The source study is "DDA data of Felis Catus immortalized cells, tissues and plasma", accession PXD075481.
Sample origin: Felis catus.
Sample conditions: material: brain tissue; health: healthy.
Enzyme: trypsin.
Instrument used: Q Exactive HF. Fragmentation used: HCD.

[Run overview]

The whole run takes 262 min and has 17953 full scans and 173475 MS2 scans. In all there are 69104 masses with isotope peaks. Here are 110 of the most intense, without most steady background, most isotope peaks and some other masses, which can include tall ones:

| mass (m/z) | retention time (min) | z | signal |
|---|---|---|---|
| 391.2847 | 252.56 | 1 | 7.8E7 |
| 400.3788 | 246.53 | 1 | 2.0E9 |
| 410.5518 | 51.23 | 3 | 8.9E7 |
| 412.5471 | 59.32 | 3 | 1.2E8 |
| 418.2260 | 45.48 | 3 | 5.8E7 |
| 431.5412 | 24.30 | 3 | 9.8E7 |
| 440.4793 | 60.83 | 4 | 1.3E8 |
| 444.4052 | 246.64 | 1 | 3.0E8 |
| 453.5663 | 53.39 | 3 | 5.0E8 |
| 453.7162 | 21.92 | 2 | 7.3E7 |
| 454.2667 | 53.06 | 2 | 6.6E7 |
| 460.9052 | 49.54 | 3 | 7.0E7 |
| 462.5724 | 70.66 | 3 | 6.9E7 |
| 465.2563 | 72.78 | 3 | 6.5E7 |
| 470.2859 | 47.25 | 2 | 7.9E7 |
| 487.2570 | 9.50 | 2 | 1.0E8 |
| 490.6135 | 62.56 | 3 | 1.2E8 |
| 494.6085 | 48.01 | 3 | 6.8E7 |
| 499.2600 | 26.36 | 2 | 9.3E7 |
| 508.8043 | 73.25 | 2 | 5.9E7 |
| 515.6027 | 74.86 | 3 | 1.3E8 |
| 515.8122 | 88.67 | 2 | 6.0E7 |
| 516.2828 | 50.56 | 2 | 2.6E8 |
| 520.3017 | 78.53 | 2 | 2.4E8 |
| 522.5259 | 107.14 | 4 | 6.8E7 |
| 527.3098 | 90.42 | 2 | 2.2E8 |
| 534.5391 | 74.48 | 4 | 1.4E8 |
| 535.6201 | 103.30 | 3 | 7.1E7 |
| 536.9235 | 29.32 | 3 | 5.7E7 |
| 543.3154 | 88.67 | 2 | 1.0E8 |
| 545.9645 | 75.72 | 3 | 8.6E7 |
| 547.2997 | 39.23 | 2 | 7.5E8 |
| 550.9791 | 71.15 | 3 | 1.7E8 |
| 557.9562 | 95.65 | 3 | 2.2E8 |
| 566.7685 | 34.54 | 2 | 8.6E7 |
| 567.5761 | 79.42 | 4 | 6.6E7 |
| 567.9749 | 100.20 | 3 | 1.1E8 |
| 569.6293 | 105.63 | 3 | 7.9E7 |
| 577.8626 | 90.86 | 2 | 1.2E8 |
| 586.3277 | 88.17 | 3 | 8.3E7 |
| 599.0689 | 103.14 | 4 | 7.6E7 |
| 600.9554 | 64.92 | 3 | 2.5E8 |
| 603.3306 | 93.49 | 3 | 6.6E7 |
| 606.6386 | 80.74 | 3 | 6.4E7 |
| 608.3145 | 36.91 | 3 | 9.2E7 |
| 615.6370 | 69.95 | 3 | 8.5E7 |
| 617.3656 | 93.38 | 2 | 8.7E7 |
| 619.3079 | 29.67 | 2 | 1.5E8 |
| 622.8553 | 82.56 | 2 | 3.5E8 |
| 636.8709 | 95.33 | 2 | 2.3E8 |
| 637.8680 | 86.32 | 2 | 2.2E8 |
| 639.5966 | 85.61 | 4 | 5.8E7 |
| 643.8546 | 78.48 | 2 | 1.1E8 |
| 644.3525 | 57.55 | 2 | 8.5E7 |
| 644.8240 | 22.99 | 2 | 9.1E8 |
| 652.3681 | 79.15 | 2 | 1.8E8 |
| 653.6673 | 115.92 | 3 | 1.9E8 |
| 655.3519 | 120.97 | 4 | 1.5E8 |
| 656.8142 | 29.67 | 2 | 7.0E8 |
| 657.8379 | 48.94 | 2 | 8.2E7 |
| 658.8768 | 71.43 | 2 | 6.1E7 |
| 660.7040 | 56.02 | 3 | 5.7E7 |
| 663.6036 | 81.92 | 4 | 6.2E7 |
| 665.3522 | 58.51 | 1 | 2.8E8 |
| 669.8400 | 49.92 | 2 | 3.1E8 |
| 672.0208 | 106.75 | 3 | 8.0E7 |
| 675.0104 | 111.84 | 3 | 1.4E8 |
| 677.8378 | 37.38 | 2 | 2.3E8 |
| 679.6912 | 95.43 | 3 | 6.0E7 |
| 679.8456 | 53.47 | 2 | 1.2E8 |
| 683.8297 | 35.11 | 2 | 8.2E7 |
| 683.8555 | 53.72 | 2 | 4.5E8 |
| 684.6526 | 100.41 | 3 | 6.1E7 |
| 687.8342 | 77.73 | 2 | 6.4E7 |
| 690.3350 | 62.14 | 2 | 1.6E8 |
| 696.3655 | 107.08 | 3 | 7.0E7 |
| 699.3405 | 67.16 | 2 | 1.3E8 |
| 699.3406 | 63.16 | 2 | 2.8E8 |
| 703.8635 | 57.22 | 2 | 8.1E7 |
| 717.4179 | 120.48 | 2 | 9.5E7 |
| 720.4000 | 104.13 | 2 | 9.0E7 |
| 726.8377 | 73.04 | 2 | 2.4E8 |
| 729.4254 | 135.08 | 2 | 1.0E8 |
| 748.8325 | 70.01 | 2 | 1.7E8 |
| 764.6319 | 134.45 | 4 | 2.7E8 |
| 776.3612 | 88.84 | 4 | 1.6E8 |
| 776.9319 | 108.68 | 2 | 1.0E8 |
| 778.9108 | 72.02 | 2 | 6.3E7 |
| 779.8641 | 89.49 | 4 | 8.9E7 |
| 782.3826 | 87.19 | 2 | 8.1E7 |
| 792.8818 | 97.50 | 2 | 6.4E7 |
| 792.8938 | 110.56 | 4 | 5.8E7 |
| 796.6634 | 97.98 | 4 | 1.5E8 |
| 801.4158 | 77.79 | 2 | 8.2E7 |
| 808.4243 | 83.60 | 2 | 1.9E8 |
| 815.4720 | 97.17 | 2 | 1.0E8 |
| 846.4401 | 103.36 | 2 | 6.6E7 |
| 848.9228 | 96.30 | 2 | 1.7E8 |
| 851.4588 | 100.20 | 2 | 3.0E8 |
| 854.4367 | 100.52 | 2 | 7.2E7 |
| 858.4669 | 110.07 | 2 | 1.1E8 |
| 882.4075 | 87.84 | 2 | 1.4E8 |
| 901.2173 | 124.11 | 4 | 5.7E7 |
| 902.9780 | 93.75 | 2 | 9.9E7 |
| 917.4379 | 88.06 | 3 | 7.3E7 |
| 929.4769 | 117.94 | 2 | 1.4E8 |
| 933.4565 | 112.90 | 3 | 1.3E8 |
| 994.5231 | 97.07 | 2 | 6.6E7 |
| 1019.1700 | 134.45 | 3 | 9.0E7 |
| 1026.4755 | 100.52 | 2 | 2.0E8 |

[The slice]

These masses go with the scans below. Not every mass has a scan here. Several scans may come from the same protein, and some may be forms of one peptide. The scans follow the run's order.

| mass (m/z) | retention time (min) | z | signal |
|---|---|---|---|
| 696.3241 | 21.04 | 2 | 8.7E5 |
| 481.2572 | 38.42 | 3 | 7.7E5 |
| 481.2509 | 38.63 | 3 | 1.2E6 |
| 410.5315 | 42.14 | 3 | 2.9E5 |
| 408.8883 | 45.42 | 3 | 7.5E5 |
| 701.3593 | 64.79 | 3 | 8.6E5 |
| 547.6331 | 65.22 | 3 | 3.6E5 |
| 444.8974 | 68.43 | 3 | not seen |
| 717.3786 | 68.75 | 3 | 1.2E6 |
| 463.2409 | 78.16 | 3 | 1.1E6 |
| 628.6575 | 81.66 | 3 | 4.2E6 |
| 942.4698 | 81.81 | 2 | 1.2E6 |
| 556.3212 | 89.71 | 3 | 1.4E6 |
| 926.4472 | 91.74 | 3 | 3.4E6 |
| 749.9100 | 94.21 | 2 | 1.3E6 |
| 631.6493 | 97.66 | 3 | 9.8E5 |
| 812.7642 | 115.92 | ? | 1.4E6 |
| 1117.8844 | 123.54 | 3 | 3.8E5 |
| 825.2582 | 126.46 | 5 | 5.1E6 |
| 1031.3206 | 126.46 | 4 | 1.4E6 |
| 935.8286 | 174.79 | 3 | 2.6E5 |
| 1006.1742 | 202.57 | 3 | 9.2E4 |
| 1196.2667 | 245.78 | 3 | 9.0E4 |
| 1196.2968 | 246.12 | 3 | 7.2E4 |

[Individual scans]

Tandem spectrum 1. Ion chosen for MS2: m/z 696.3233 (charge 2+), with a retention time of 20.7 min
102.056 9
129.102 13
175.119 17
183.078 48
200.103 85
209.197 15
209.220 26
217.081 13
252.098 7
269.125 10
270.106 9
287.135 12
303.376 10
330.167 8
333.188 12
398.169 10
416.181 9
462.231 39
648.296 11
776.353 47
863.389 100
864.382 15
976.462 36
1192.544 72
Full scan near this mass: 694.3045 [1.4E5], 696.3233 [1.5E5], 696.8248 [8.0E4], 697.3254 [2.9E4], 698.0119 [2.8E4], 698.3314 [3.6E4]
Match: AQSELSGAADEASR
Probability correct: 99%
Not ruled out: none found
What each peak is:
ion	m/z
y1	175.12
y3	333.19
y4	462.23
y6	648.30
y8	776.35
y9	863.39
y10	976.46
y12	1192.54
b2	200.10
b3	287.14
b4	416.18
b2-NH3	183.08
b3-H2O	269.13
b3-NH3	270.11
b4-H2O	398.17
internal SE	217.08
internal SEL	330.17
imm. E	102.06

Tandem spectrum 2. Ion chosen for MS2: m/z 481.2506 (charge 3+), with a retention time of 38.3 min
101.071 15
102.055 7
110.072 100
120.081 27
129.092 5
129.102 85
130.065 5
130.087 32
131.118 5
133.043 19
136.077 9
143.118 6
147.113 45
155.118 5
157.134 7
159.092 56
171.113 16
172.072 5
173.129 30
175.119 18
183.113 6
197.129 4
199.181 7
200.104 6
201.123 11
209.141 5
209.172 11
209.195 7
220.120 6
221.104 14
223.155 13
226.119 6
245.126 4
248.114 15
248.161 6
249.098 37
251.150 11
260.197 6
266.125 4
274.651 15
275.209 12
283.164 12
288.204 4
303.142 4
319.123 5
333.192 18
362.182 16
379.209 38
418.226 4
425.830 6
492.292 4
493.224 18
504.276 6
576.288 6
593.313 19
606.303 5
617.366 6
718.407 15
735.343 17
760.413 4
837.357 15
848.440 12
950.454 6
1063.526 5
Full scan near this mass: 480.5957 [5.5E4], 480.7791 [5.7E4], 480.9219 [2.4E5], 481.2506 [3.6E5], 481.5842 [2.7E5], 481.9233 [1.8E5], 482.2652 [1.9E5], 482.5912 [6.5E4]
Match: KAQQHIEIC[Carbamidomethyl]WK with an M+1 precursor
Probability correct: 99%
Not ruled out: none found
What each peak is:
ion	m/z
y1	147.11
y2	333.19
y3	493.22
y4	606.30
y5	735.34
y6	848.44
b5	593.31
b7^2	418.23
y1-H2O	129.10
y1-NH3	130.09
b2-NH3	183.11
b4-NH3^2	220.12
b5-NH3	576.29
internal QHI	379.21
imm. Q	101.07
imm. E	102.06
imm. H	110.07
imm. C(cam)	133.04
imm. W	159.09

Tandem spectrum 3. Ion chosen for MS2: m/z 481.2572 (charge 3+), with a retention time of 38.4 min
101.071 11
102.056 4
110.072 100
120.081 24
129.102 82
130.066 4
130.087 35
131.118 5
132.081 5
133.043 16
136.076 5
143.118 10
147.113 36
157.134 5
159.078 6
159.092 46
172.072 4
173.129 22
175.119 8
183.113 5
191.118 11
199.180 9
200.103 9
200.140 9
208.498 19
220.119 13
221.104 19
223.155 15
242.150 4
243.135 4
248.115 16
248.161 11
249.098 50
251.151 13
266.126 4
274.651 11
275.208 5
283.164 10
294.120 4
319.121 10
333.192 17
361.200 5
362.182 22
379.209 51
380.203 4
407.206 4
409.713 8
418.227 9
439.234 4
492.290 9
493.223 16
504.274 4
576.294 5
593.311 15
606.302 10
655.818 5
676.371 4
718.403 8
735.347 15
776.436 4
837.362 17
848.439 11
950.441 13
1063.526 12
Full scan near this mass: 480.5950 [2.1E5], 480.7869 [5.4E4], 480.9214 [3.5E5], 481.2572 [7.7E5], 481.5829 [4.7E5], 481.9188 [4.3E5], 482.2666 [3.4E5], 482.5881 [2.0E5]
Match: KAQQHIEIC[Carbamidomethyl]WK with an M+1 precursor
Probability correct: 99%
Not ruled out: none found
What each peak is:
ion	m/z
y1	147.11
y2	333.19
y3	493.22
y4	606.30
y5	735.35
y6	848.44
b2	200.14
b5	593.31
b7^2	418.23
y1-H2O	129.10
y1-NH3	130.09
b2-NH3	183.11
b4-NH3	439.23
b4-NH3^2	220.12
b5-NH3	576.29
b7-NH3^2	409.71
internal QHI	379.21
imm. Q	101.07
imm. E	102.06
imm. H	110.07
imm. C(cam)	133.04
imm. W	159.09

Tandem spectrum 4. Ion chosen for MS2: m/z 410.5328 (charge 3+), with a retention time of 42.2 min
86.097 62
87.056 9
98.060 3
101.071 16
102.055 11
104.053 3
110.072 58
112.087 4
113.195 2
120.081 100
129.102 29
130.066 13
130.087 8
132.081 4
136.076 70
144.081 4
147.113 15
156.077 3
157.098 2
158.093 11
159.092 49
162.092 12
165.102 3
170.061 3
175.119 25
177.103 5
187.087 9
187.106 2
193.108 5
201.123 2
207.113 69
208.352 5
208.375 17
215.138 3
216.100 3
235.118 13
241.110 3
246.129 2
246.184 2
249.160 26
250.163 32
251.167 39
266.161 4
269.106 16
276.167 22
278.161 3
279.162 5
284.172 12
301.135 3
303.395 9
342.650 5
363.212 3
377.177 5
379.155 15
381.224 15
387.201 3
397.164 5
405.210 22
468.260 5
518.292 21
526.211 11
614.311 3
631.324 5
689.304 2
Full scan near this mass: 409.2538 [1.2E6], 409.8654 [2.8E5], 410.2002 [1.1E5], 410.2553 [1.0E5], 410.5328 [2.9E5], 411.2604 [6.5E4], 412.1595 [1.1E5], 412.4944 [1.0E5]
Match: HMQEWLETR
Probability correct: 99%
Not ruled out: none found
What each peak is:
ion	m/z
y1	175.12
y2	276.17
y3	405.21
y4	518.29
b2	269.11
b3	397.16
b4	526.21
y1-NH3	158.09
y3-H2O	387.20
b3-H2O	379.16
a2	241.11
imm. L/I	86.10
imm. Q	101.07
imm. E	102.06
imm. M	104.05
imm. H	110.07
imm. R-NH3	112.09
imm. W	159.09

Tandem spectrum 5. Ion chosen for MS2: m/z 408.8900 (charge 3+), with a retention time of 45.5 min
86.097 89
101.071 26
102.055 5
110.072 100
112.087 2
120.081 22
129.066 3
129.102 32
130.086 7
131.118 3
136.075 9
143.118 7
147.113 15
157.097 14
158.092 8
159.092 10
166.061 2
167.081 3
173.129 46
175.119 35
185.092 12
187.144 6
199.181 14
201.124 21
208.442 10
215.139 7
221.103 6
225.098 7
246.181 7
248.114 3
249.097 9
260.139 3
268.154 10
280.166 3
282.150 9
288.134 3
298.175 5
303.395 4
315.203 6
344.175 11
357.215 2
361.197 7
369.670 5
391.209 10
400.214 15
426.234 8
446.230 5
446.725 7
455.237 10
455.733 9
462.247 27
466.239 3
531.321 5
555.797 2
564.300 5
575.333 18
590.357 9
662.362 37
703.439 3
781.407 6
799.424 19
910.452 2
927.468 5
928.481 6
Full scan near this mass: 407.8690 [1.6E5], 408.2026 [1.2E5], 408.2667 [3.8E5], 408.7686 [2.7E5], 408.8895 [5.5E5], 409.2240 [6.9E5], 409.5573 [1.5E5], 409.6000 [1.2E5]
Match: PSLQHSITWR
Probability correct: 99%
Not ruled out: none found
What each peak is:
ion	m/z
y1	175.12
y2	361.20
y3	462.25
y4	575.33
y5	662.36
y6	799.42
y6^2	400.21
y7	927.47
y9^2	564.30
b2	185.09
b3	298.18
b4	426.23
b5^2	282.15
y1-NH3	158.09
y2-NH3	344.18
y6-H2O	781.41
y6-H2O^2	391.21
y7-NH3	910.45
y7-H2O^2	455.24
y7-NH3^2	455.73
y9-NH3^2	555.80
b2-H2O	167.08
b3-H2O	280.17
a2	157.10
internal SL-CO	173.13
internal IT-CO	187.14
internal SL	201.12
internal IT	215.14
internal HS	225.10
internal TW-CO	260.14
internal TW	288.13
internal SLQH	466.24
imm. L/I	86.10
imm. Q	101.07
imm. H	110.07
imm. R-NH3	112.09
imm. W	159.09

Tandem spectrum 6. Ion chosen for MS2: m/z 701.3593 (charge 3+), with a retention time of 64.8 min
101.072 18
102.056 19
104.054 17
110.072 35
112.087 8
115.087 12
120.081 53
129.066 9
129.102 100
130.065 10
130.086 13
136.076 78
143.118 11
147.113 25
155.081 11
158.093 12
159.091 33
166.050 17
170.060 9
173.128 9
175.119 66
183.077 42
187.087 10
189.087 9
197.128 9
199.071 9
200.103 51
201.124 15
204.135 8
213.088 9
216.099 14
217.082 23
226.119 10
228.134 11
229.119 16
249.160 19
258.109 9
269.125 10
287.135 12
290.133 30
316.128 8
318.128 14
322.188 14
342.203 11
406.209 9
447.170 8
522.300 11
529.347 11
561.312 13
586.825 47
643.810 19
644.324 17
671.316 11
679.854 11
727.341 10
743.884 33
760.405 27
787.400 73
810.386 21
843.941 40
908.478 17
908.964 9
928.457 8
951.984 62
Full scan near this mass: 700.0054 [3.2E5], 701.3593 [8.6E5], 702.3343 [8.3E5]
Relative to scan 1, the neutral mass is about 710.42 Da heavier. Recurring here: scan 1's b2, b3 and y1.
Match: AQSELSGAADEASRAEIQIR
Probability correct: 99%
Not ruled out: none found
What each peak is:
ion	m/z
y1	175.12
y4	529.35
y9^2	522.30
y10^2	586.83
y12^2	679.85
y14^2	743.88
y15^2	787.40
y16^2	843.94
y18^2	951.98
b2	200.10
b3	287.14
y1-NH3	158.09
b2-NH3	183.08
b3-H2O	269.13
internal SGA	216.10
internal AAD	258.11
imm. Q	101.07
imm. E	102.06
imm. R-NH3	112.09

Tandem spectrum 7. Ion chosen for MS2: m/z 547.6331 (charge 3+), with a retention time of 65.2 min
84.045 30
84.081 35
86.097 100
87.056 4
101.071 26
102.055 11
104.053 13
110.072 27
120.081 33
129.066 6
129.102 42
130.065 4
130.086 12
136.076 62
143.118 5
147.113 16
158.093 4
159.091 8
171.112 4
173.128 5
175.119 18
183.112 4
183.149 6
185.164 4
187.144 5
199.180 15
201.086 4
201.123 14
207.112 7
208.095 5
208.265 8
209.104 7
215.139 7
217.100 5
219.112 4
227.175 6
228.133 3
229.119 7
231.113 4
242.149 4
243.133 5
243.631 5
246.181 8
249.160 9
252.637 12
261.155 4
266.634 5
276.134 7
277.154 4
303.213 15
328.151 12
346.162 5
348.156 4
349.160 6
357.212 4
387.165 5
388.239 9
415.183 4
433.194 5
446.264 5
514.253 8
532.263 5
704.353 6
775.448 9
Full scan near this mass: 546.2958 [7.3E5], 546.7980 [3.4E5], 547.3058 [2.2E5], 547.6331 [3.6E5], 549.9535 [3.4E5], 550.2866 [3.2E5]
Match: HAHSVLQFQFAEVK
Probability correct: 99%
Not ruled out: none found
What each peak is:
ion	m/z
y1	147.11
y2	246.18
y4	446.26
b2	209.10
b3	346.16
b4	433.19
b4^2	217.10
b5	532.26
b5^2	266.63
y1-H2O	129.10
y1-NH3	130.09
y3-H2O	357.21
y6-NH3	704.35
b3-H2O	328.15
b4-H2O	415.18
b4-H2O^2	208.10
b5-H2O	514.25
internal FAE	348.16
imm. E-H2O	84.05
imm. K-NH3	84.08
imm. L/I	86.10
imm. Q	101.07
imm. E	102.06
imm. H	110.07
imm. F	120.08

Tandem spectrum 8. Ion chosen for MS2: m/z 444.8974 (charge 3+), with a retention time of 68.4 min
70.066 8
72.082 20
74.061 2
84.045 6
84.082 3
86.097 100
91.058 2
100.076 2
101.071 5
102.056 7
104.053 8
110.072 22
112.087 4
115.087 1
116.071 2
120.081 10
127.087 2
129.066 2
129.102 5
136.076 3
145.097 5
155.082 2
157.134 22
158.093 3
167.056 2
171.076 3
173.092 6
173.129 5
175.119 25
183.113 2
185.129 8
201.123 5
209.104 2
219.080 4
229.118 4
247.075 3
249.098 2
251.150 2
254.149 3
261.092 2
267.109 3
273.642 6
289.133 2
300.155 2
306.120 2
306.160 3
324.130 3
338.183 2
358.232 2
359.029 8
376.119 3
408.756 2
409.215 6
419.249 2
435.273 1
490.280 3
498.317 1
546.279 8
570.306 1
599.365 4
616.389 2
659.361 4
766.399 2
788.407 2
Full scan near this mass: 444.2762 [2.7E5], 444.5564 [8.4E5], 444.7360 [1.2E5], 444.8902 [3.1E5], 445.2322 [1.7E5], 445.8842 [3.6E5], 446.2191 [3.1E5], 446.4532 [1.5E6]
Match: LALDMEIHAYR with an M+1 precursor
Probability correct: 90%
Not ruled out: none found
What each peak is:
ion	m/z
y1	175.12
y2	338.18
y3	409.22
y4	546.28
y4^2	273.64
y5	659.36
y6	788.41
b2	185.13
y1-NH3	158.09
a2	157.13
internal LD-CO	201.12
internal HA	209.10
internal DM-CO	219.08
internal LD	229.12
internal DM	247.08
internal IH	251.15
internal ME	261.09
internal ALD	300.16
internal DME	376.12
imm. E-H2O	84.05
imm. L/I	86.10
imm. E	102.06
imm. M	104.05
imm. H	110.07
imm. R-NH3	112.09
imm. Y	136.08

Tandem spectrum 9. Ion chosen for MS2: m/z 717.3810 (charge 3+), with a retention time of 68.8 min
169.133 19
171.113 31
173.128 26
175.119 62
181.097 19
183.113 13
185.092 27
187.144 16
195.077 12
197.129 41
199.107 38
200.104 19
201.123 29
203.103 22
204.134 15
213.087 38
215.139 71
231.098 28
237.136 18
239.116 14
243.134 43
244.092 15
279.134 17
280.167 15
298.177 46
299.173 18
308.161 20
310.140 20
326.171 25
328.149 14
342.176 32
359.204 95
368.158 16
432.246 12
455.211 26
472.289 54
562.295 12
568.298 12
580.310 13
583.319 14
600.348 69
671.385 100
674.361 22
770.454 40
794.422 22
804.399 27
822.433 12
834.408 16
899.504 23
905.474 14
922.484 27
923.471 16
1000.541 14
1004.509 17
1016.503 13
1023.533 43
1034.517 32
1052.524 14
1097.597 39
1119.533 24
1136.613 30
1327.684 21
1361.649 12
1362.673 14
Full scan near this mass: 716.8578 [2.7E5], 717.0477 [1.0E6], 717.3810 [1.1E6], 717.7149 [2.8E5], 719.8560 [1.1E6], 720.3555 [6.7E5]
Match: ETIELVHTEPTEVAQLPSR with an M+1 precursor
Probability correct: 99%
Not ruled out: none found
What each peak is:
ion	m/z
y1	175.12
y3	359.20
y4	472.29
y5	600.35
y6	671.39
y7	770.45
y8	899.50
y9	1000.54
y10	1097.60
y12	1327.68
b2	231.10
b7	822.43
b9	1052.52
y3-NH3	342.18
y5-NH3	583.32
b2-H2O	213.09
b3-H2O	326.17
b4-H2O	455.21
b5-H2O	568.30
b8-H2O	905.47
b9-H2O	1034.52
b12-H2O	1361.65
a2	203.10
internal VA	171.11
internal PT-H2O	181.10
internal PS	185.09
internal TI-CO	187.14
internal TI-H2O	197.13
internal PT	199.11
internal AQ	200.10
internal TI	215.14
internal VH	237.14
internal HT	239.12
internal IE	243.13
internal LPS-H2O	280.17
internal LPS	298.18
internal VAQ	299.17
internal TEP-H2O	310.14
internal TEP	328.15
internal HTE	368.16

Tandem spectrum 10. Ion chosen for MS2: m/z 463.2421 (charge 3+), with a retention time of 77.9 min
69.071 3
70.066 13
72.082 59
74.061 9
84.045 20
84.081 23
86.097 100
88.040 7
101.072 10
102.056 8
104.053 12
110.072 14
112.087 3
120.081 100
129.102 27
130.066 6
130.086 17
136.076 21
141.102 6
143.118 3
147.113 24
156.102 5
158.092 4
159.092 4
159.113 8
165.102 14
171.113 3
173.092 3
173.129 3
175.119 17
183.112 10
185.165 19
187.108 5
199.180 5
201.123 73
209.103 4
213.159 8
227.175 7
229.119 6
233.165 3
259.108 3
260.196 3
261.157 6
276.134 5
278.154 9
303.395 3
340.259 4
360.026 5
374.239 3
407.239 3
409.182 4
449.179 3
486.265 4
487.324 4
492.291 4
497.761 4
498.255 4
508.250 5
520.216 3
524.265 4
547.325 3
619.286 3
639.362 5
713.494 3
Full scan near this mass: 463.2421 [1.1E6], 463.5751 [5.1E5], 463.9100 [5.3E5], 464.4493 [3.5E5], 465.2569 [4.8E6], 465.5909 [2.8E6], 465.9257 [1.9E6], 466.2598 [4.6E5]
Match: DLFQEAHAVVMK
Probability correct: 75%
Not ruled out: none found
What each peak is:
ion	m/z
y1	147.11
y1^2	74.06
y2	278.15
y5	547.33
b2	229.12
y1-H2O	129.10
y1-NH3	130.09
y9-H2O^2	497.76
y9-NH3^2	498.26
a1	88.04
a2	201.12
internal AV-CO	143.12
internal AV	171.11
internal AH	209.10
internal FQ	276.13
internal HAVV	407.24
internal EAHA	409.18
imm. V	72.08
imm. E-H2O	84.05
imm. K-NH3	84.08
imm. L/I	86.10
imm. Q	101.07
imm. E	102.06
imm. M	104.05
imm. H	110.07
imm. F	120.08

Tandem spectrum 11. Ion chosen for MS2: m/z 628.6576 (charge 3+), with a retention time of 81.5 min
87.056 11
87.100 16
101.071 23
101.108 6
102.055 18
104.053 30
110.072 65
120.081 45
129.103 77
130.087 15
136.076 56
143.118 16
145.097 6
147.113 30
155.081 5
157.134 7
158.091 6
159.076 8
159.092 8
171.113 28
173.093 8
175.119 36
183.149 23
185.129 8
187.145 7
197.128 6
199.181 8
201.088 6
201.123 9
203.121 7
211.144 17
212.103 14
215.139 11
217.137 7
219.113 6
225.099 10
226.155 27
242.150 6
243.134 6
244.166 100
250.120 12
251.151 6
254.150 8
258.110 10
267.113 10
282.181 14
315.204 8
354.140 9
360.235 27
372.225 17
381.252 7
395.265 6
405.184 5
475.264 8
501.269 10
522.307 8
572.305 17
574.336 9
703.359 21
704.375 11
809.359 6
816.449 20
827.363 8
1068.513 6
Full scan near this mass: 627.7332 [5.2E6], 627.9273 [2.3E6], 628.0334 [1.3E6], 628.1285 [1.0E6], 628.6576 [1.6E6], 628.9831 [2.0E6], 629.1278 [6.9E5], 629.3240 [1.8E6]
Match: LGTAMSHEIQLMAEGAPK
Probability correct: 99%
Not ruled out: none found
What each peak is:
ion	m/z
y1	147.11
y2	244.17
y3	315.20
y4	372.23
y5	501.27
y6	572.31
b2	171.11
b8	827.36
b10	1068.51
y1-H2O	129.10
y1-NH3	130.09
y2-H2O	226.16
b3-H2O	254.15
b8-H2O	809.36
b8-H2O^2	405.18
a2	143.12
internal AEG	258.11
internal SHE	354.14
imm. Q	101.07
imm. K	101.11
imm. E	102.06
imm. M	104.05
imm. H	110.07

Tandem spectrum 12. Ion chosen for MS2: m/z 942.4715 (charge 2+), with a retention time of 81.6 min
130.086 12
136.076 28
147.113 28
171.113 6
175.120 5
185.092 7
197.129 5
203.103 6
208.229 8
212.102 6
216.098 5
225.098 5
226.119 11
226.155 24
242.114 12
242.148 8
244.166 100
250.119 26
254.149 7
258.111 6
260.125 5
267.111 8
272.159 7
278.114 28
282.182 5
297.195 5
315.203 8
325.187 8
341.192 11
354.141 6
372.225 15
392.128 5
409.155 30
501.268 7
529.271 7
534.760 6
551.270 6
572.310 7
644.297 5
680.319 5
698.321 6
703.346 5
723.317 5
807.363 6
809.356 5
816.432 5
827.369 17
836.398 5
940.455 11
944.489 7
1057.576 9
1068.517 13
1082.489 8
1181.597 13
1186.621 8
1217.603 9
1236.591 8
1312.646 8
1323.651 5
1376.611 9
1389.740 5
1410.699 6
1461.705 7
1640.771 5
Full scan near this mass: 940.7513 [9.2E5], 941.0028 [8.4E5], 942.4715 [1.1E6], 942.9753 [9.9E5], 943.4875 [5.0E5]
Same neutral mass as scan 11, in a different charge state and at about the same time. Shared peaks include scan 11's b8, b10, y1, y2, y3, y4, y5 and y6.
Match: LGTAMSHEIQLMAEGAPK
Probability correct: 99%
Not ruled out: none found
What each peak is:
ion	m/z
y1	147.11
y2	244.17
y3	315.20
y4	372.23
y5	501.27
y6	572.31
y7	703.35
y8	816.43
y9	944.49
y10	1057.58
y11	1186.62
y13	1410.70
b2	171.11
b3	272.16
b7	698.32
b8	827.37
b9	940.46
b10	1068.52
b10^2	534.76
b11	1181.60
b12	1312.65
b16	1640.77
y1-NH3	130.09
y2-H2O	226.16
b3-H2O	254.15
b4-H2O	325.19
b7-H2O	680.32
b8-H2O	809.36
internal SH	225.10
internal GAP	226.12
internal IQ	242.15
internal AEG	258.11
internal HE	267.11
internal SHE	354.14

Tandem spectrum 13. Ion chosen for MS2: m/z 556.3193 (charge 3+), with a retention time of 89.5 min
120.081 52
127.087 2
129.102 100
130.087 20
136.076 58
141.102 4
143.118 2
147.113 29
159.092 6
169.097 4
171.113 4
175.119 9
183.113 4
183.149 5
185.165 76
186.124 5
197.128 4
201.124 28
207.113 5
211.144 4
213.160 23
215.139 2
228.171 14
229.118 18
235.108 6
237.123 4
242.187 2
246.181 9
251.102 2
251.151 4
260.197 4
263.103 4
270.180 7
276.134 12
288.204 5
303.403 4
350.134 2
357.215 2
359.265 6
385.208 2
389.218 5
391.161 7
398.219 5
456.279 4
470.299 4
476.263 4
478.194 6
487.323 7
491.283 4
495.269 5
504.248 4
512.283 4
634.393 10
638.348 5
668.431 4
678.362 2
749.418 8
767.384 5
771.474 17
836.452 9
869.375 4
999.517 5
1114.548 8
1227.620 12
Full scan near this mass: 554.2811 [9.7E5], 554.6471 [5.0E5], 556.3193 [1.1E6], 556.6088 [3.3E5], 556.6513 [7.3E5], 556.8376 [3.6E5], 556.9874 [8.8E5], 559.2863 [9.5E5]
Match: VIVKLDYSDFQIVK
Probability correct: 99%
Not ruled out: none found
What each peak is:
ion	m/z
y1	147.11
y2	246.18
y3	359.27
y4	487.32
y5	634.39
y6	749.42
y7	836.45
y8	999.52
y9	1114.55
y10	1227.62
y11^2	678.36
b2	213.16
b6	668.43
y1-H2O	129.10
y1-NH3	130.09
y2-H2O	228.17
y4-NH3	470.30
a2	185.17
internal LD-CO	201.12
internal LD	229.12
internal DF-CO	235.11
internal KL	242.19
internal YS	251.10
internal DF	263.10
internal FQ	276.13
internal SDF	350.13
internal KLD	357.22
internal FQI	389.22
internal DFQ	391.16
internal VKLD	456.28
internal SDFQ	478.19
internal DFQI	504.25
imm. F	120.08
imm. Y	136.08

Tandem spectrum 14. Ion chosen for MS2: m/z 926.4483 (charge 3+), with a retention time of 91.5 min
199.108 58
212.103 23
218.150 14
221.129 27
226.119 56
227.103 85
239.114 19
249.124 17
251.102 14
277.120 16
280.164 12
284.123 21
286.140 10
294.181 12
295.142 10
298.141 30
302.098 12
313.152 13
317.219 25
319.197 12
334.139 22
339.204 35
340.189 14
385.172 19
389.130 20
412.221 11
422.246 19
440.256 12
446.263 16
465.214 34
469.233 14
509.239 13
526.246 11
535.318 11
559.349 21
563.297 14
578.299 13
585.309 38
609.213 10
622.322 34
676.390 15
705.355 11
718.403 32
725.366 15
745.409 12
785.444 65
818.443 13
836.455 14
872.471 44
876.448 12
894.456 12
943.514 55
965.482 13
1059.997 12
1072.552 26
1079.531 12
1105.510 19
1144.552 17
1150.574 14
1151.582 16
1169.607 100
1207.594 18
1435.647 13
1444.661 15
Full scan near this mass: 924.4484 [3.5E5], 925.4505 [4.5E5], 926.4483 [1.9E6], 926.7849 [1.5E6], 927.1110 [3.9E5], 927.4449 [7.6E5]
Match: GPEPQITIGYSGEDYPEASPELEGIK with an M+1 precursor
Probability correct: 99%
Not ruled out: none found
What each peak is:
ion	m/z
y3	317.22
y4	446.26
y5	559.35
y7	785.44
y8	872.47
y9	943.51
y10	1072.55
y11	1169.61
y11^2	585.31
b3	284.12
b5	509.24
b6	622.32
b8	836.46
b14	1444.66
b7-H2O	705.36
b8-H2O	818.44
b9-NH3	876.45
internal PEA	298.14
internal GED	302.10
internal PQI	339.20
internal PEL	340.19
internal PEAS	385.17
internal SGED	389.13
internal PQIT	440.26
internal PELE	469.23

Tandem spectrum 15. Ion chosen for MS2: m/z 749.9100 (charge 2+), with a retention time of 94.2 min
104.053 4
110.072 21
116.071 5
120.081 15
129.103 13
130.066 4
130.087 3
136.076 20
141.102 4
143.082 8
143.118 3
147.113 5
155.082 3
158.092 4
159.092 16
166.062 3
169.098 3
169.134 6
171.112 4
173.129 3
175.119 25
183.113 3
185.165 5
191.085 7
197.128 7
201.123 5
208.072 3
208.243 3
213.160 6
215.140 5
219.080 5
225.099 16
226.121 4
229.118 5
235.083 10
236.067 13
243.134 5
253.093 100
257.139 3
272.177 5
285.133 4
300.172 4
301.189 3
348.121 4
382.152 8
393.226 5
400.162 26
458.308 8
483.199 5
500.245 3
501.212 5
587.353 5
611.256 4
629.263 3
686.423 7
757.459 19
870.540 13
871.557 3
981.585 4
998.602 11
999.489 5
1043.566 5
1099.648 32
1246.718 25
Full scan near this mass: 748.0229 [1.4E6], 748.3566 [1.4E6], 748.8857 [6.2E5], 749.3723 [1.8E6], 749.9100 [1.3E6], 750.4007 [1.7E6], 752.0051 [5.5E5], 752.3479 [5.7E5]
Match: DHFTQLAVEAVLR
Probability correct: 99%
Not ruled out: none found
What each peak is:
ion	m/z
y1	175.12
y4	458.31
y5	587.35
y6	686.42
y7	757.46
y8	870.54
y9	998.60
y10	1099.65
y11	1246.72
b2	253.09
b3	400.16
b4	501.21
b5	629.26
y1-NH3	158.09
b2-H2O	235.08
b3-H2O	382.15
b4-H2O	483.20
b5-H2O	611.26
a2	225.10
internal AV-CO	143.12
internal AV	171.11
internal VL-CO	185.17
internal VE-CO	201.12
internal VL	213.16
internal VE	229.12
internal HF-CO	257.14
internal HF	285.13
imm. H	110.07
imm. F	120.08

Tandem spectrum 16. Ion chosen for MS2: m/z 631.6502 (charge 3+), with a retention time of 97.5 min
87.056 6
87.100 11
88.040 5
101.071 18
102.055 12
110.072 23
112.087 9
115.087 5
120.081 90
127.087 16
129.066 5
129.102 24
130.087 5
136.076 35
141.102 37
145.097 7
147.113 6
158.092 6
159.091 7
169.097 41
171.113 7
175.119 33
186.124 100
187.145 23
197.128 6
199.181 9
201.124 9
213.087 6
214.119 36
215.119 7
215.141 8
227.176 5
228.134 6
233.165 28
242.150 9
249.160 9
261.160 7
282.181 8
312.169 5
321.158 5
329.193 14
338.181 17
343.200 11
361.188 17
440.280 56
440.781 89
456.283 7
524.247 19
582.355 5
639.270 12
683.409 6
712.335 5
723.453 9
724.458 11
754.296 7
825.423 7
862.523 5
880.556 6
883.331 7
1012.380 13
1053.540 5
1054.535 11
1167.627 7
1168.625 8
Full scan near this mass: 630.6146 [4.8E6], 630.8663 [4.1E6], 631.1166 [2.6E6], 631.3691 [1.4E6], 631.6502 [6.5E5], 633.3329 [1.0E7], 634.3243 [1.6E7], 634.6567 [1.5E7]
Match: TLQLLNVVEEDDGEYR
Probability correct: 99%
Not ruled out: none found
What each peak is:
ion	m/z
y1	175.12
y2	338.18
y4	524.25
y5	639.27
y6	754.30
y7	883.33
y8	1012.38
b2	215.14
b3	343.20
b4	456.28
b6	683.41
y1-NH3	158.09
y2-NH3	321.16
b2-H2O	197.13
a2	187.15
imm. N	87.06
imm. D	88.04
imm. Q	101.07
imm. E	102.06
imm. R-NH3	112.09
imm. Y	136.08

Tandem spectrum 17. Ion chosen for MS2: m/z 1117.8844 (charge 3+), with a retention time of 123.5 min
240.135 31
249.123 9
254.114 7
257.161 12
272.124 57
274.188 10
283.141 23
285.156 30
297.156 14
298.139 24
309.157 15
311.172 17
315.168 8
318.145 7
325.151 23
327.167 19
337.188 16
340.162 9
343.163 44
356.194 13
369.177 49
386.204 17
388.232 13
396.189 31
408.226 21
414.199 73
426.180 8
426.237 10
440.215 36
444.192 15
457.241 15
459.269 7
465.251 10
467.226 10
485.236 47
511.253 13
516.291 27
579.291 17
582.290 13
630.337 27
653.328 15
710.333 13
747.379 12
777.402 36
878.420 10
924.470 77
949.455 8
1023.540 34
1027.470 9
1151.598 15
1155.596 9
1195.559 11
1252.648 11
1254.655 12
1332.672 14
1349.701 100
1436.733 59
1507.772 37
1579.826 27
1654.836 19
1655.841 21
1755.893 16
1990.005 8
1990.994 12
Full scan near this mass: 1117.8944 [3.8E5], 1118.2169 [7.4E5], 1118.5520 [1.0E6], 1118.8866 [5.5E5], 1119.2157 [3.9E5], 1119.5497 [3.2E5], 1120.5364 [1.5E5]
Match: AEAAAAPAPAAGPGQMSFTFASPTQVFFNGANVR
Probability correct: 99%
Not ruled out: none found
What each peak is:
ion	m/z
y2	274.19
y3	388.23
y4	459.27
y5	516.29
y6	630.34
y7	777.40
y8	924.47
y9	1023.54
y10	1151.60
y11	1252.65
y12	1349.70
y13	1436.73
y14	1507.77
y15	1654.84
y16	1755.89
y18	1990.01
b3	272.12
b4	343.16
b5	414.20
b6	485.24
b7	582.29
b8	653.33
y2-NH3	257.16
y12-NH3	1332.67
b3-H2O	254.11
b4-H2O	325.15
b5-H2O	396.19
b6-H2O	467.23
a4	315.17
a5	386.20
a6	457.24
internal AAP	240.14
internal FT	249.12
internal PGQ	283.14
internal ANV	285.16
internal PAAG	297.16
internal PTQ-H2O	309.16
internal AAAP	311.17
internal PTQ	327.17
internal APAP	337.19
internal GPGQ	340.16
internal PAPAA	408.23
internal PTQV	426.24
y15+i	1655.84
y18+i	1990.99

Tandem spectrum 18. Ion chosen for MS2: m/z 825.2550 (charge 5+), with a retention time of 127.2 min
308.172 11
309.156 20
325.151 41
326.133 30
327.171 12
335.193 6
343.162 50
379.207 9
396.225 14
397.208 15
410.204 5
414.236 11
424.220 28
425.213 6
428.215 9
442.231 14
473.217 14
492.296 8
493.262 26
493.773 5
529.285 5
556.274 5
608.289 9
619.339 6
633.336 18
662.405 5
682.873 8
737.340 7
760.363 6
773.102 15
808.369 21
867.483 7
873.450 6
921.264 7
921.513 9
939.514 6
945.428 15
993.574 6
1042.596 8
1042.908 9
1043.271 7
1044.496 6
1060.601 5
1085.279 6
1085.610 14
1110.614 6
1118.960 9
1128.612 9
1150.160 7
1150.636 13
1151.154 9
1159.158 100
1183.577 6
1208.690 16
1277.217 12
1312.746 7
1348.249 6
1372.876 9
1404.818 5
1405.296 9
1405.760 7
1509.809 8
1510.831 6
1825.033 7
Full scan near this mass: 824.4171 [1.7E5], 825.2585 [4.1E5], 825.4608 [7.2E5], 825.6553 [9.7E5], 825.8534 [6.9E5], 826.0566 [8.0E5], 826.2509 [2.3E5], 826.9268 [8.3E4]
Match: QVDVPTQTGAFGILAAHVPTLQVLRPGLVVVHAEDGTTSK
Probability correct: 99%
Not ruled out: none found
What each peak is:
ion	m/z
y3	335.19
y5	493.26
y6	608.29
y7	737.34
y8	808.37
y9	945.43
y9^2	473.22
y10	1044.50
y15	1509.81
y18^2	939.51
y21^2	1110.61
y22^2	1159.16
y22^3	773.10
y23^2	1208.69
y24^2	1277.22
y25^2	1312.75
y26^2	1348.25
y29^3	993.57
y30^3	1042.60
y32^3	1085.28
y33^3	1118.96
b3	343.16
b4	442.23
y22-H2O^2	1150.16
y22-NH3^2	1150.64
b3-H2O	325.15
b3-NH3	326.13
b4-H2O	424.22
b12-H2O	1183.58
a4	414.24
internal AHV	308.17
internal AAHV	379.21
internal PTQT	428.22
internal PTQTGA	556.27
y32^3+i	1085.61

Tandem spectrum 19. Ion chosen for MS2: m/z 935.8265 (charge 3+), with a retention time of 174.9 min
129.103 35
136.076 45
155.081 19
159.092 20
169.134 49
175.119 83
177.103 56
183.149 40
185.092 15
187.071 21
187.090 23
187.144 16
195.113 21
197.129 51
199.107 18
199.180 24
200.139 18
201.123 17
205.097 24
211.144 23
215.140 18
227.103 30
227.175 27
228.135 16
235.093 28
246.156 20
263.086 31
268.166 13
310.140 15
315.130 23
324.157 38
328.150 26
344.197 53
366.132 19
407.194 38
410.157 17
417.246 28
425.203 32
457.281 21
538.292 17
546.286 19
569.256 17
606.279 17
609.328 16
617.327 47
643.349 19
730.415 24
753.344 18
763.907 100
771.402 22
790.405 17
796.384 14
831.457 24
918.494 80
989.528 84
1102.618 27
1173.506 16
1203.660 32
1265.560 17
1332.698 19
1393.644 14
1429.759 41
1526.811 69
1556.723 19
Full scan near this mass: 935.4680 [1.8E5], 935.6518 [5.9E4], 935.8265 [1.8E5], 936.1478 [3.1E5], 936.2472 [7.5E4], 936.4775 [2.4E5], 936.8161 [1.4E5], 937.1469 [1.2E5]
Match: MMFPVFLGEQVPPETLASTLAELER
Probability correct: 99%
Not ruled out: none found
What each peak is:
ion	m/z
y1	175.12
y3	417.25
y4	546.29
y5	617.33
y6	730.42
y7	831.46
y8	918.49
y9	989.53
y10	1102.62
y11	1203.66
y12	1332.70
y13	1429.76
y14	1526.81
y14^2	763.91
b2	263.09
b3	410.16
b5	606.28
b6	753.34
a2	235.09
internal PV-CO	169.13
internal GE	187.07
internal TL-CO	187.14
internal PP	195.11
internal PV	197.13
internal PE-CO	199.11
internal QV-CO	200.14
internal TL	215.14
internal PE	227.10
internal QV	228.14
internal PET-H2O	310.14
internal GEQ	315.13
internal PPE	324.16
internal PET	328.15
internal FPV	344.20
internal PPET	425.20
internal PVFL	457.28
internal PPETL	538.29
internal PPETLA	609.33
internal PVFLGE	643.35

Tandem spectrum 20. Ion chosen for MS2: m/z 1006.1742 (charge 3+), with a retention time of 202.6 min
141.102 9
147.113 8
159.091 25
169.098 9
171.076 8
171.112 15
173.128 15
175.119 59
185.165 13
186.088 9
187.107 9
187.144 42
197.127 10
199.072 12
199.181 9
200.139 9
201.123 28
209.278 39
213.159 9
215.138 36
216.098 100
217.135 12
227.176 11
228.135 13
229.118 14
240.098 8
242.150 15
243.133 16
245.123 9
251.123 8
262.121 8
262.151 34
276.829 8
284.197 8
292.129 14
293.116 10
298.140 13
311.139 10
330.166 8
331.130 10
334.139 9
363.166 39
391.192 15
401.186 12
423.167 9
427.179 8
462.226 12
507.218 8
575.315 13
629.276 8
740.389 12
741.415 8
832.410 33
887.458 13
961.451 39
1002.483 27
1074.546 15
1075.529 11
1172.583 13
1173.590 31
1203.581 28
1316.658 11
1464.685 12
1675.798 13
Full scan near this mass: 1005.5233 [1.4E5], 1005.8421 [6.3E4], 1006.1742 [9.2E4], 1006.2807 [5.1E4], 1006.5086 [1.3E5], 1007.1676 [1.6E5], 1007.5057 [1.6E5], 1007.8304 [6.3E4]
Match: TNFMYQVDTLKDMLLELEEQLAESR
Probability correct: 99%
Not ruled out: none found
What each peak is:
ion	m/z
y1	175.12
y2	262.15
y3	391.19
y4	462.23
y5	575.32
y7	832.41
y8	961.45
y9	1074.55
y10	1203.58
y11	1316.66
y14	1675.80
b2	216.10
b3	363.17
y2-NH3	245.12
b2-NH3	199.07
internal DTL	330.17
internal MYQ	423.17

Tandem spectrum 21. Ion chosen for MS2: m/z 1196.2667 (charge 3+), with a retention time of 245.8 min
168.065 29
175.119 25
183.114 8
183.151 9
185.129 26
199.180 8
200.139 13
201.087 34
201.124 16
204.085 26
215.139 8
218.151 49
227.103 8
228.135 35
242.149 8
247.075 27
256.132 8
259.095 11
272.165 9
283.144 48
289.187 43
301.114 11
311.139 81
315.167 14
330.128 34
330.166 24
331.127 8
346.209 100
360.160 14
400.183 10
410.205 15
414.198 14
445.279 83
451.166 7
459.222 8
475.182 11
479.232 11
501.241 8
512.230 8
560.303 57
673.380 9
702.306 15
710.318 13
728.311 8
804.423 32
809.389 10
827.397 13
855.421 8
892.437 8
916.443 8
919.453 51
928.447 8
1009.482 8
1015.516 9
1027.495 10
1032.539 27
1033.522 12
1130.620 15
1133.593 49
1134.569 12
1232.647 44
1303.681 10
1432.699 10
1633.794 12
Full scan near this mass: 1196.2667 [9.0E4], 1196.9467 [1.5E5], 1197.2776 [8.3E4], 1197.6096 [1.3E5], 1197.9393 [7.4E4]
Match: YFVSSGSVTVNADSSVQLLAEEAVTLDMLDVGAAK
Probability correct: 99%
Not ruled out: none found
What each peak is:
ion	m/z
y2	218.15
y3	289.19
y4	346.21
y5	445.28
y6	560.30
y7	673.38
y8	804.42
y9	919.45
y10	1032.54
y11	1133.59
y12	1232.65
y13	1303.68
b2	311.14
b3	410.21
b7	728.31
b8	827.40
b9	928.45
b10	1027.50
y2-H2O	200.14
y2-NH3	201.12
y3-NH3	272.17
y10-NH3	1015.52
b4-H2O	479.23
b7-H2O	710.32
b8-H2O	809.39
b10-H2O	1009.48
a2	283.14
internal LA	185.13
internal AE	201.09
internal TL	215.14
internal VQ	228.14
internal QL	242.15
internal DM	247.08
internal EE	259.10
internal NAD	301.11
internal TVN	315.17
internal AEE	330.13
internal TLD	330.17
internal LDM	360.16
internal VNAD	400.18
internal DMLD	475.18

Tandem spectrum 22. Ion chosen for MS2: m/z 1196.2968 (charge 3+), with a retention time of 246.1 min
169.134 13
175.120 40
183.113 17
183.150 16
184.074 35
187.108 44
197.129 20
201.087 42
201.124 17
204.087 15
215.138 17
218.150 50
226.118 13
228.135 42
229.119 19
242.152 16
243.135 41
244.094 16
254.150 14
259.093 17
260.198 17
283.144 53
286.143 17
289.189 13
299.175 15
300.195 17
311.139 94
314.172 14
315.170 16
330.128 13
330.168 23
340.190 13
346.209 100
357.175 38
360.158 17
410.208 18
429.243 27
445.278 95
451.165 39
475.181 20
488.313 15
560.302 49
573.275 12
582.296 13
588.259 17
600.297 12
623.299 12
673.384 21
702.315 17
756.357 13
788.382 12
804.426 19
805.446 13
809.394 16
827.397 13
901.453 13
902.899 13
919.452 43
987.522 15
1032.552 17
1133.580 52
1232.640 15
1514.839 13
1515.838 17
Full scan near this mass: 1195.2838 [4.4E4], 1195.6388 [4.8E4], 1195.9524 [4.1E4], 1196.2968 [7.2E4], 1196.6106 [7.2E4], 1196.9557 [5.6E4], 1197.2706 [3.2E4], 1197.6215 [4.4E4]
The same precursor as scan 21 and at about the same time. Shared peaks include that scan's y5, y6, y7, y8, y9, y10, y11 and y12.
Match: YFVSSGSVTVNADSSVQLLAEEAVTLDMLDVGAAK
Probability correct: 90%
Not ruled out: none found
What each peak is:
ion	m/z
y2	218.15
y3	289.19
y4	346.21
y5	445.28
y6	560.30
y7	673.38
y8	804.43
y9	919.45
y10	1032.55
y11	1133.58
y12	1232.64
b2	311.14
b3	410.21
b8	827.40
y2-NH3	201.12
y9-H2O	901.45
b8-H2O	809.39
a2	283.14
internal VS	187.11
internal TL-H2O	197.13
internal AE	201.09
internal TL	215.14
internal VQ	228.14
internal LD	229.12
internal QL	242.15
internal EE	259.09
internal VTV	300.20
internal LAE	314.17
internal AEE	330.13
internal TLD	330.17
internal LDM	360.16

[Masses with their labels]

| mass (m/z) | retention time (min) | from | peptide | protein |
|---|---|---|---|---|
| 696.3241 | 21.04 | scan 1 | AQSELSGAADEASR | ATP5F1D |
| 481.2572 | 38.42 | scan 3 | KAQQHIEIC[Carbamidomethyl]WK with an M+1 precursor | FNBP1 |
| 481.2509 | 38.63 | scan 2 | KAQQHIEIC[Carbamidomethyl]WK with an M+1 precursor | FNBP1 |
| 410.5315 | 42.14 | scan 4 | HMQEWLETR | Acylphosphatase (A0ABI7YCE7) |
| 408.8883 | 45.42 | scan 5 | PSLQHSITWR | L1CAM |
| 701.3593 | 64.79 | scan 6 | AQSELSGAADEASRAEIQIR | ATP5F1D |
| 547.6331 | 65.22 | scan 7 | HAHSVLQFQFAEVK | LRRFIP1 |
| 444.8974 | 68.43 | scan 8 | LALDMEIHAYR with an M+1 precursor | LMNA |
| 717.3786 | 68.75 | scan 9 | ETIELVHTEPTEVAQLPSR with an M+1 precursor | TWF2 |
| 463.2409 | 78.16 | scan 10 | DLFQEAHAVVMK (uncertain) | glutathione transferase (A0ABI7ZEY2), if the peptide is right |
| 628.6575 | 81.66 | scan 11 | LGTAMSHEIQLMAEGAPK | L1CAM |
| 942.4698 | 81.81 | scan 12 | LGTAMSHEIQLMAEGAPK | L1CAM |
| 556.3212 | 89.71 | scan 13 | VIVKLDYSDFQIVK | Acylphosphatase (A0ABI7YCE7) |
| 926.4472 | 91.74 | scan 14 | GPEPQITIGYSGEDYPEASPELEGIK with an M+1 precursor | L1CAM |
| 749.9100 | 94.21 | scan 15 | DHFTQLAVEAVLR | CCT2 |
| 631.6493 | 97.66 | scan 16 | TLQLLNVVEEDDGEYR | L1CAM |
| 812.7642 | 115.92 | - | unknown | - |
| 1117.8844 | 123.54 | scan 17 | AEAAAAPAPAAGPGQMSFTFASPTQVFFNGANVR | ATP5F1D |
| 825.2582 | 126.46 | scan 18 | QVDVPTQTGAFGILAAHVPTLQVLRPGLVVVHAEDGTTSK | ATP5F1D |
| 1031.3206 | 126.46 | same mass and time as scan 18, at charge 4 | QVDVPTQTGAFGILAAHVPTLQVLRPGLVVVHAEDGTTSK | ATP5F1D |
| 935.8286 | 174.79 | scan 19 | MMFPVFLGEQVPPETLASTLAELER | glutathione transferase (A0ABI7ZEY2) |
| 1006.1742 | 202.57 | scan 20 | TNFMYQVDTLKDMLLELEEQLAESR | LRRFIP1 |
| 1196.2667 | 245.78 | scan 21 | YFVSSGSVTVNADSSVQLLAEEAVTLDMLDVGAAK | ATP5F1D |
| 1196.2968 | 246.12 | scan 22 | YFVSSGSVTVNADSSVQLLAEEAVTLDMLDVGAAK | ATP5F1D |

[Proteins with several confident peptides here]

- Scans 1, 6, 17, 18, 21 and 22: 5 peptides of ATP synthase F(1) complex subunit delta, mitochondrial (ATP5F1D, A0ABI7ZYB1). These scans cover residues 79-187 and 193-212 of its 230 residues.
- Scans 4 and 13: 2 peptides of Acylphosphatase (A0ABI7YCE7). These scans cover residues 80-88 and 105-118 of its 118 residues.
- Scans 5, 11, 12, 14 and 16: 4 peptides of L1 cell adhesion molecule (L1CAM, A0ABI7VRW1). These scans cover residues 359-376, 535-550, 784-793 and 1036-1061 of its 1495 residues.
- Scans 7 and 20: 2 peptides of LRR binding FLII interacting protein 1 (LRRFIP1, A0ABI7WZS2). These scans cover residues 346-370 and 385-398 of its 1080 residues.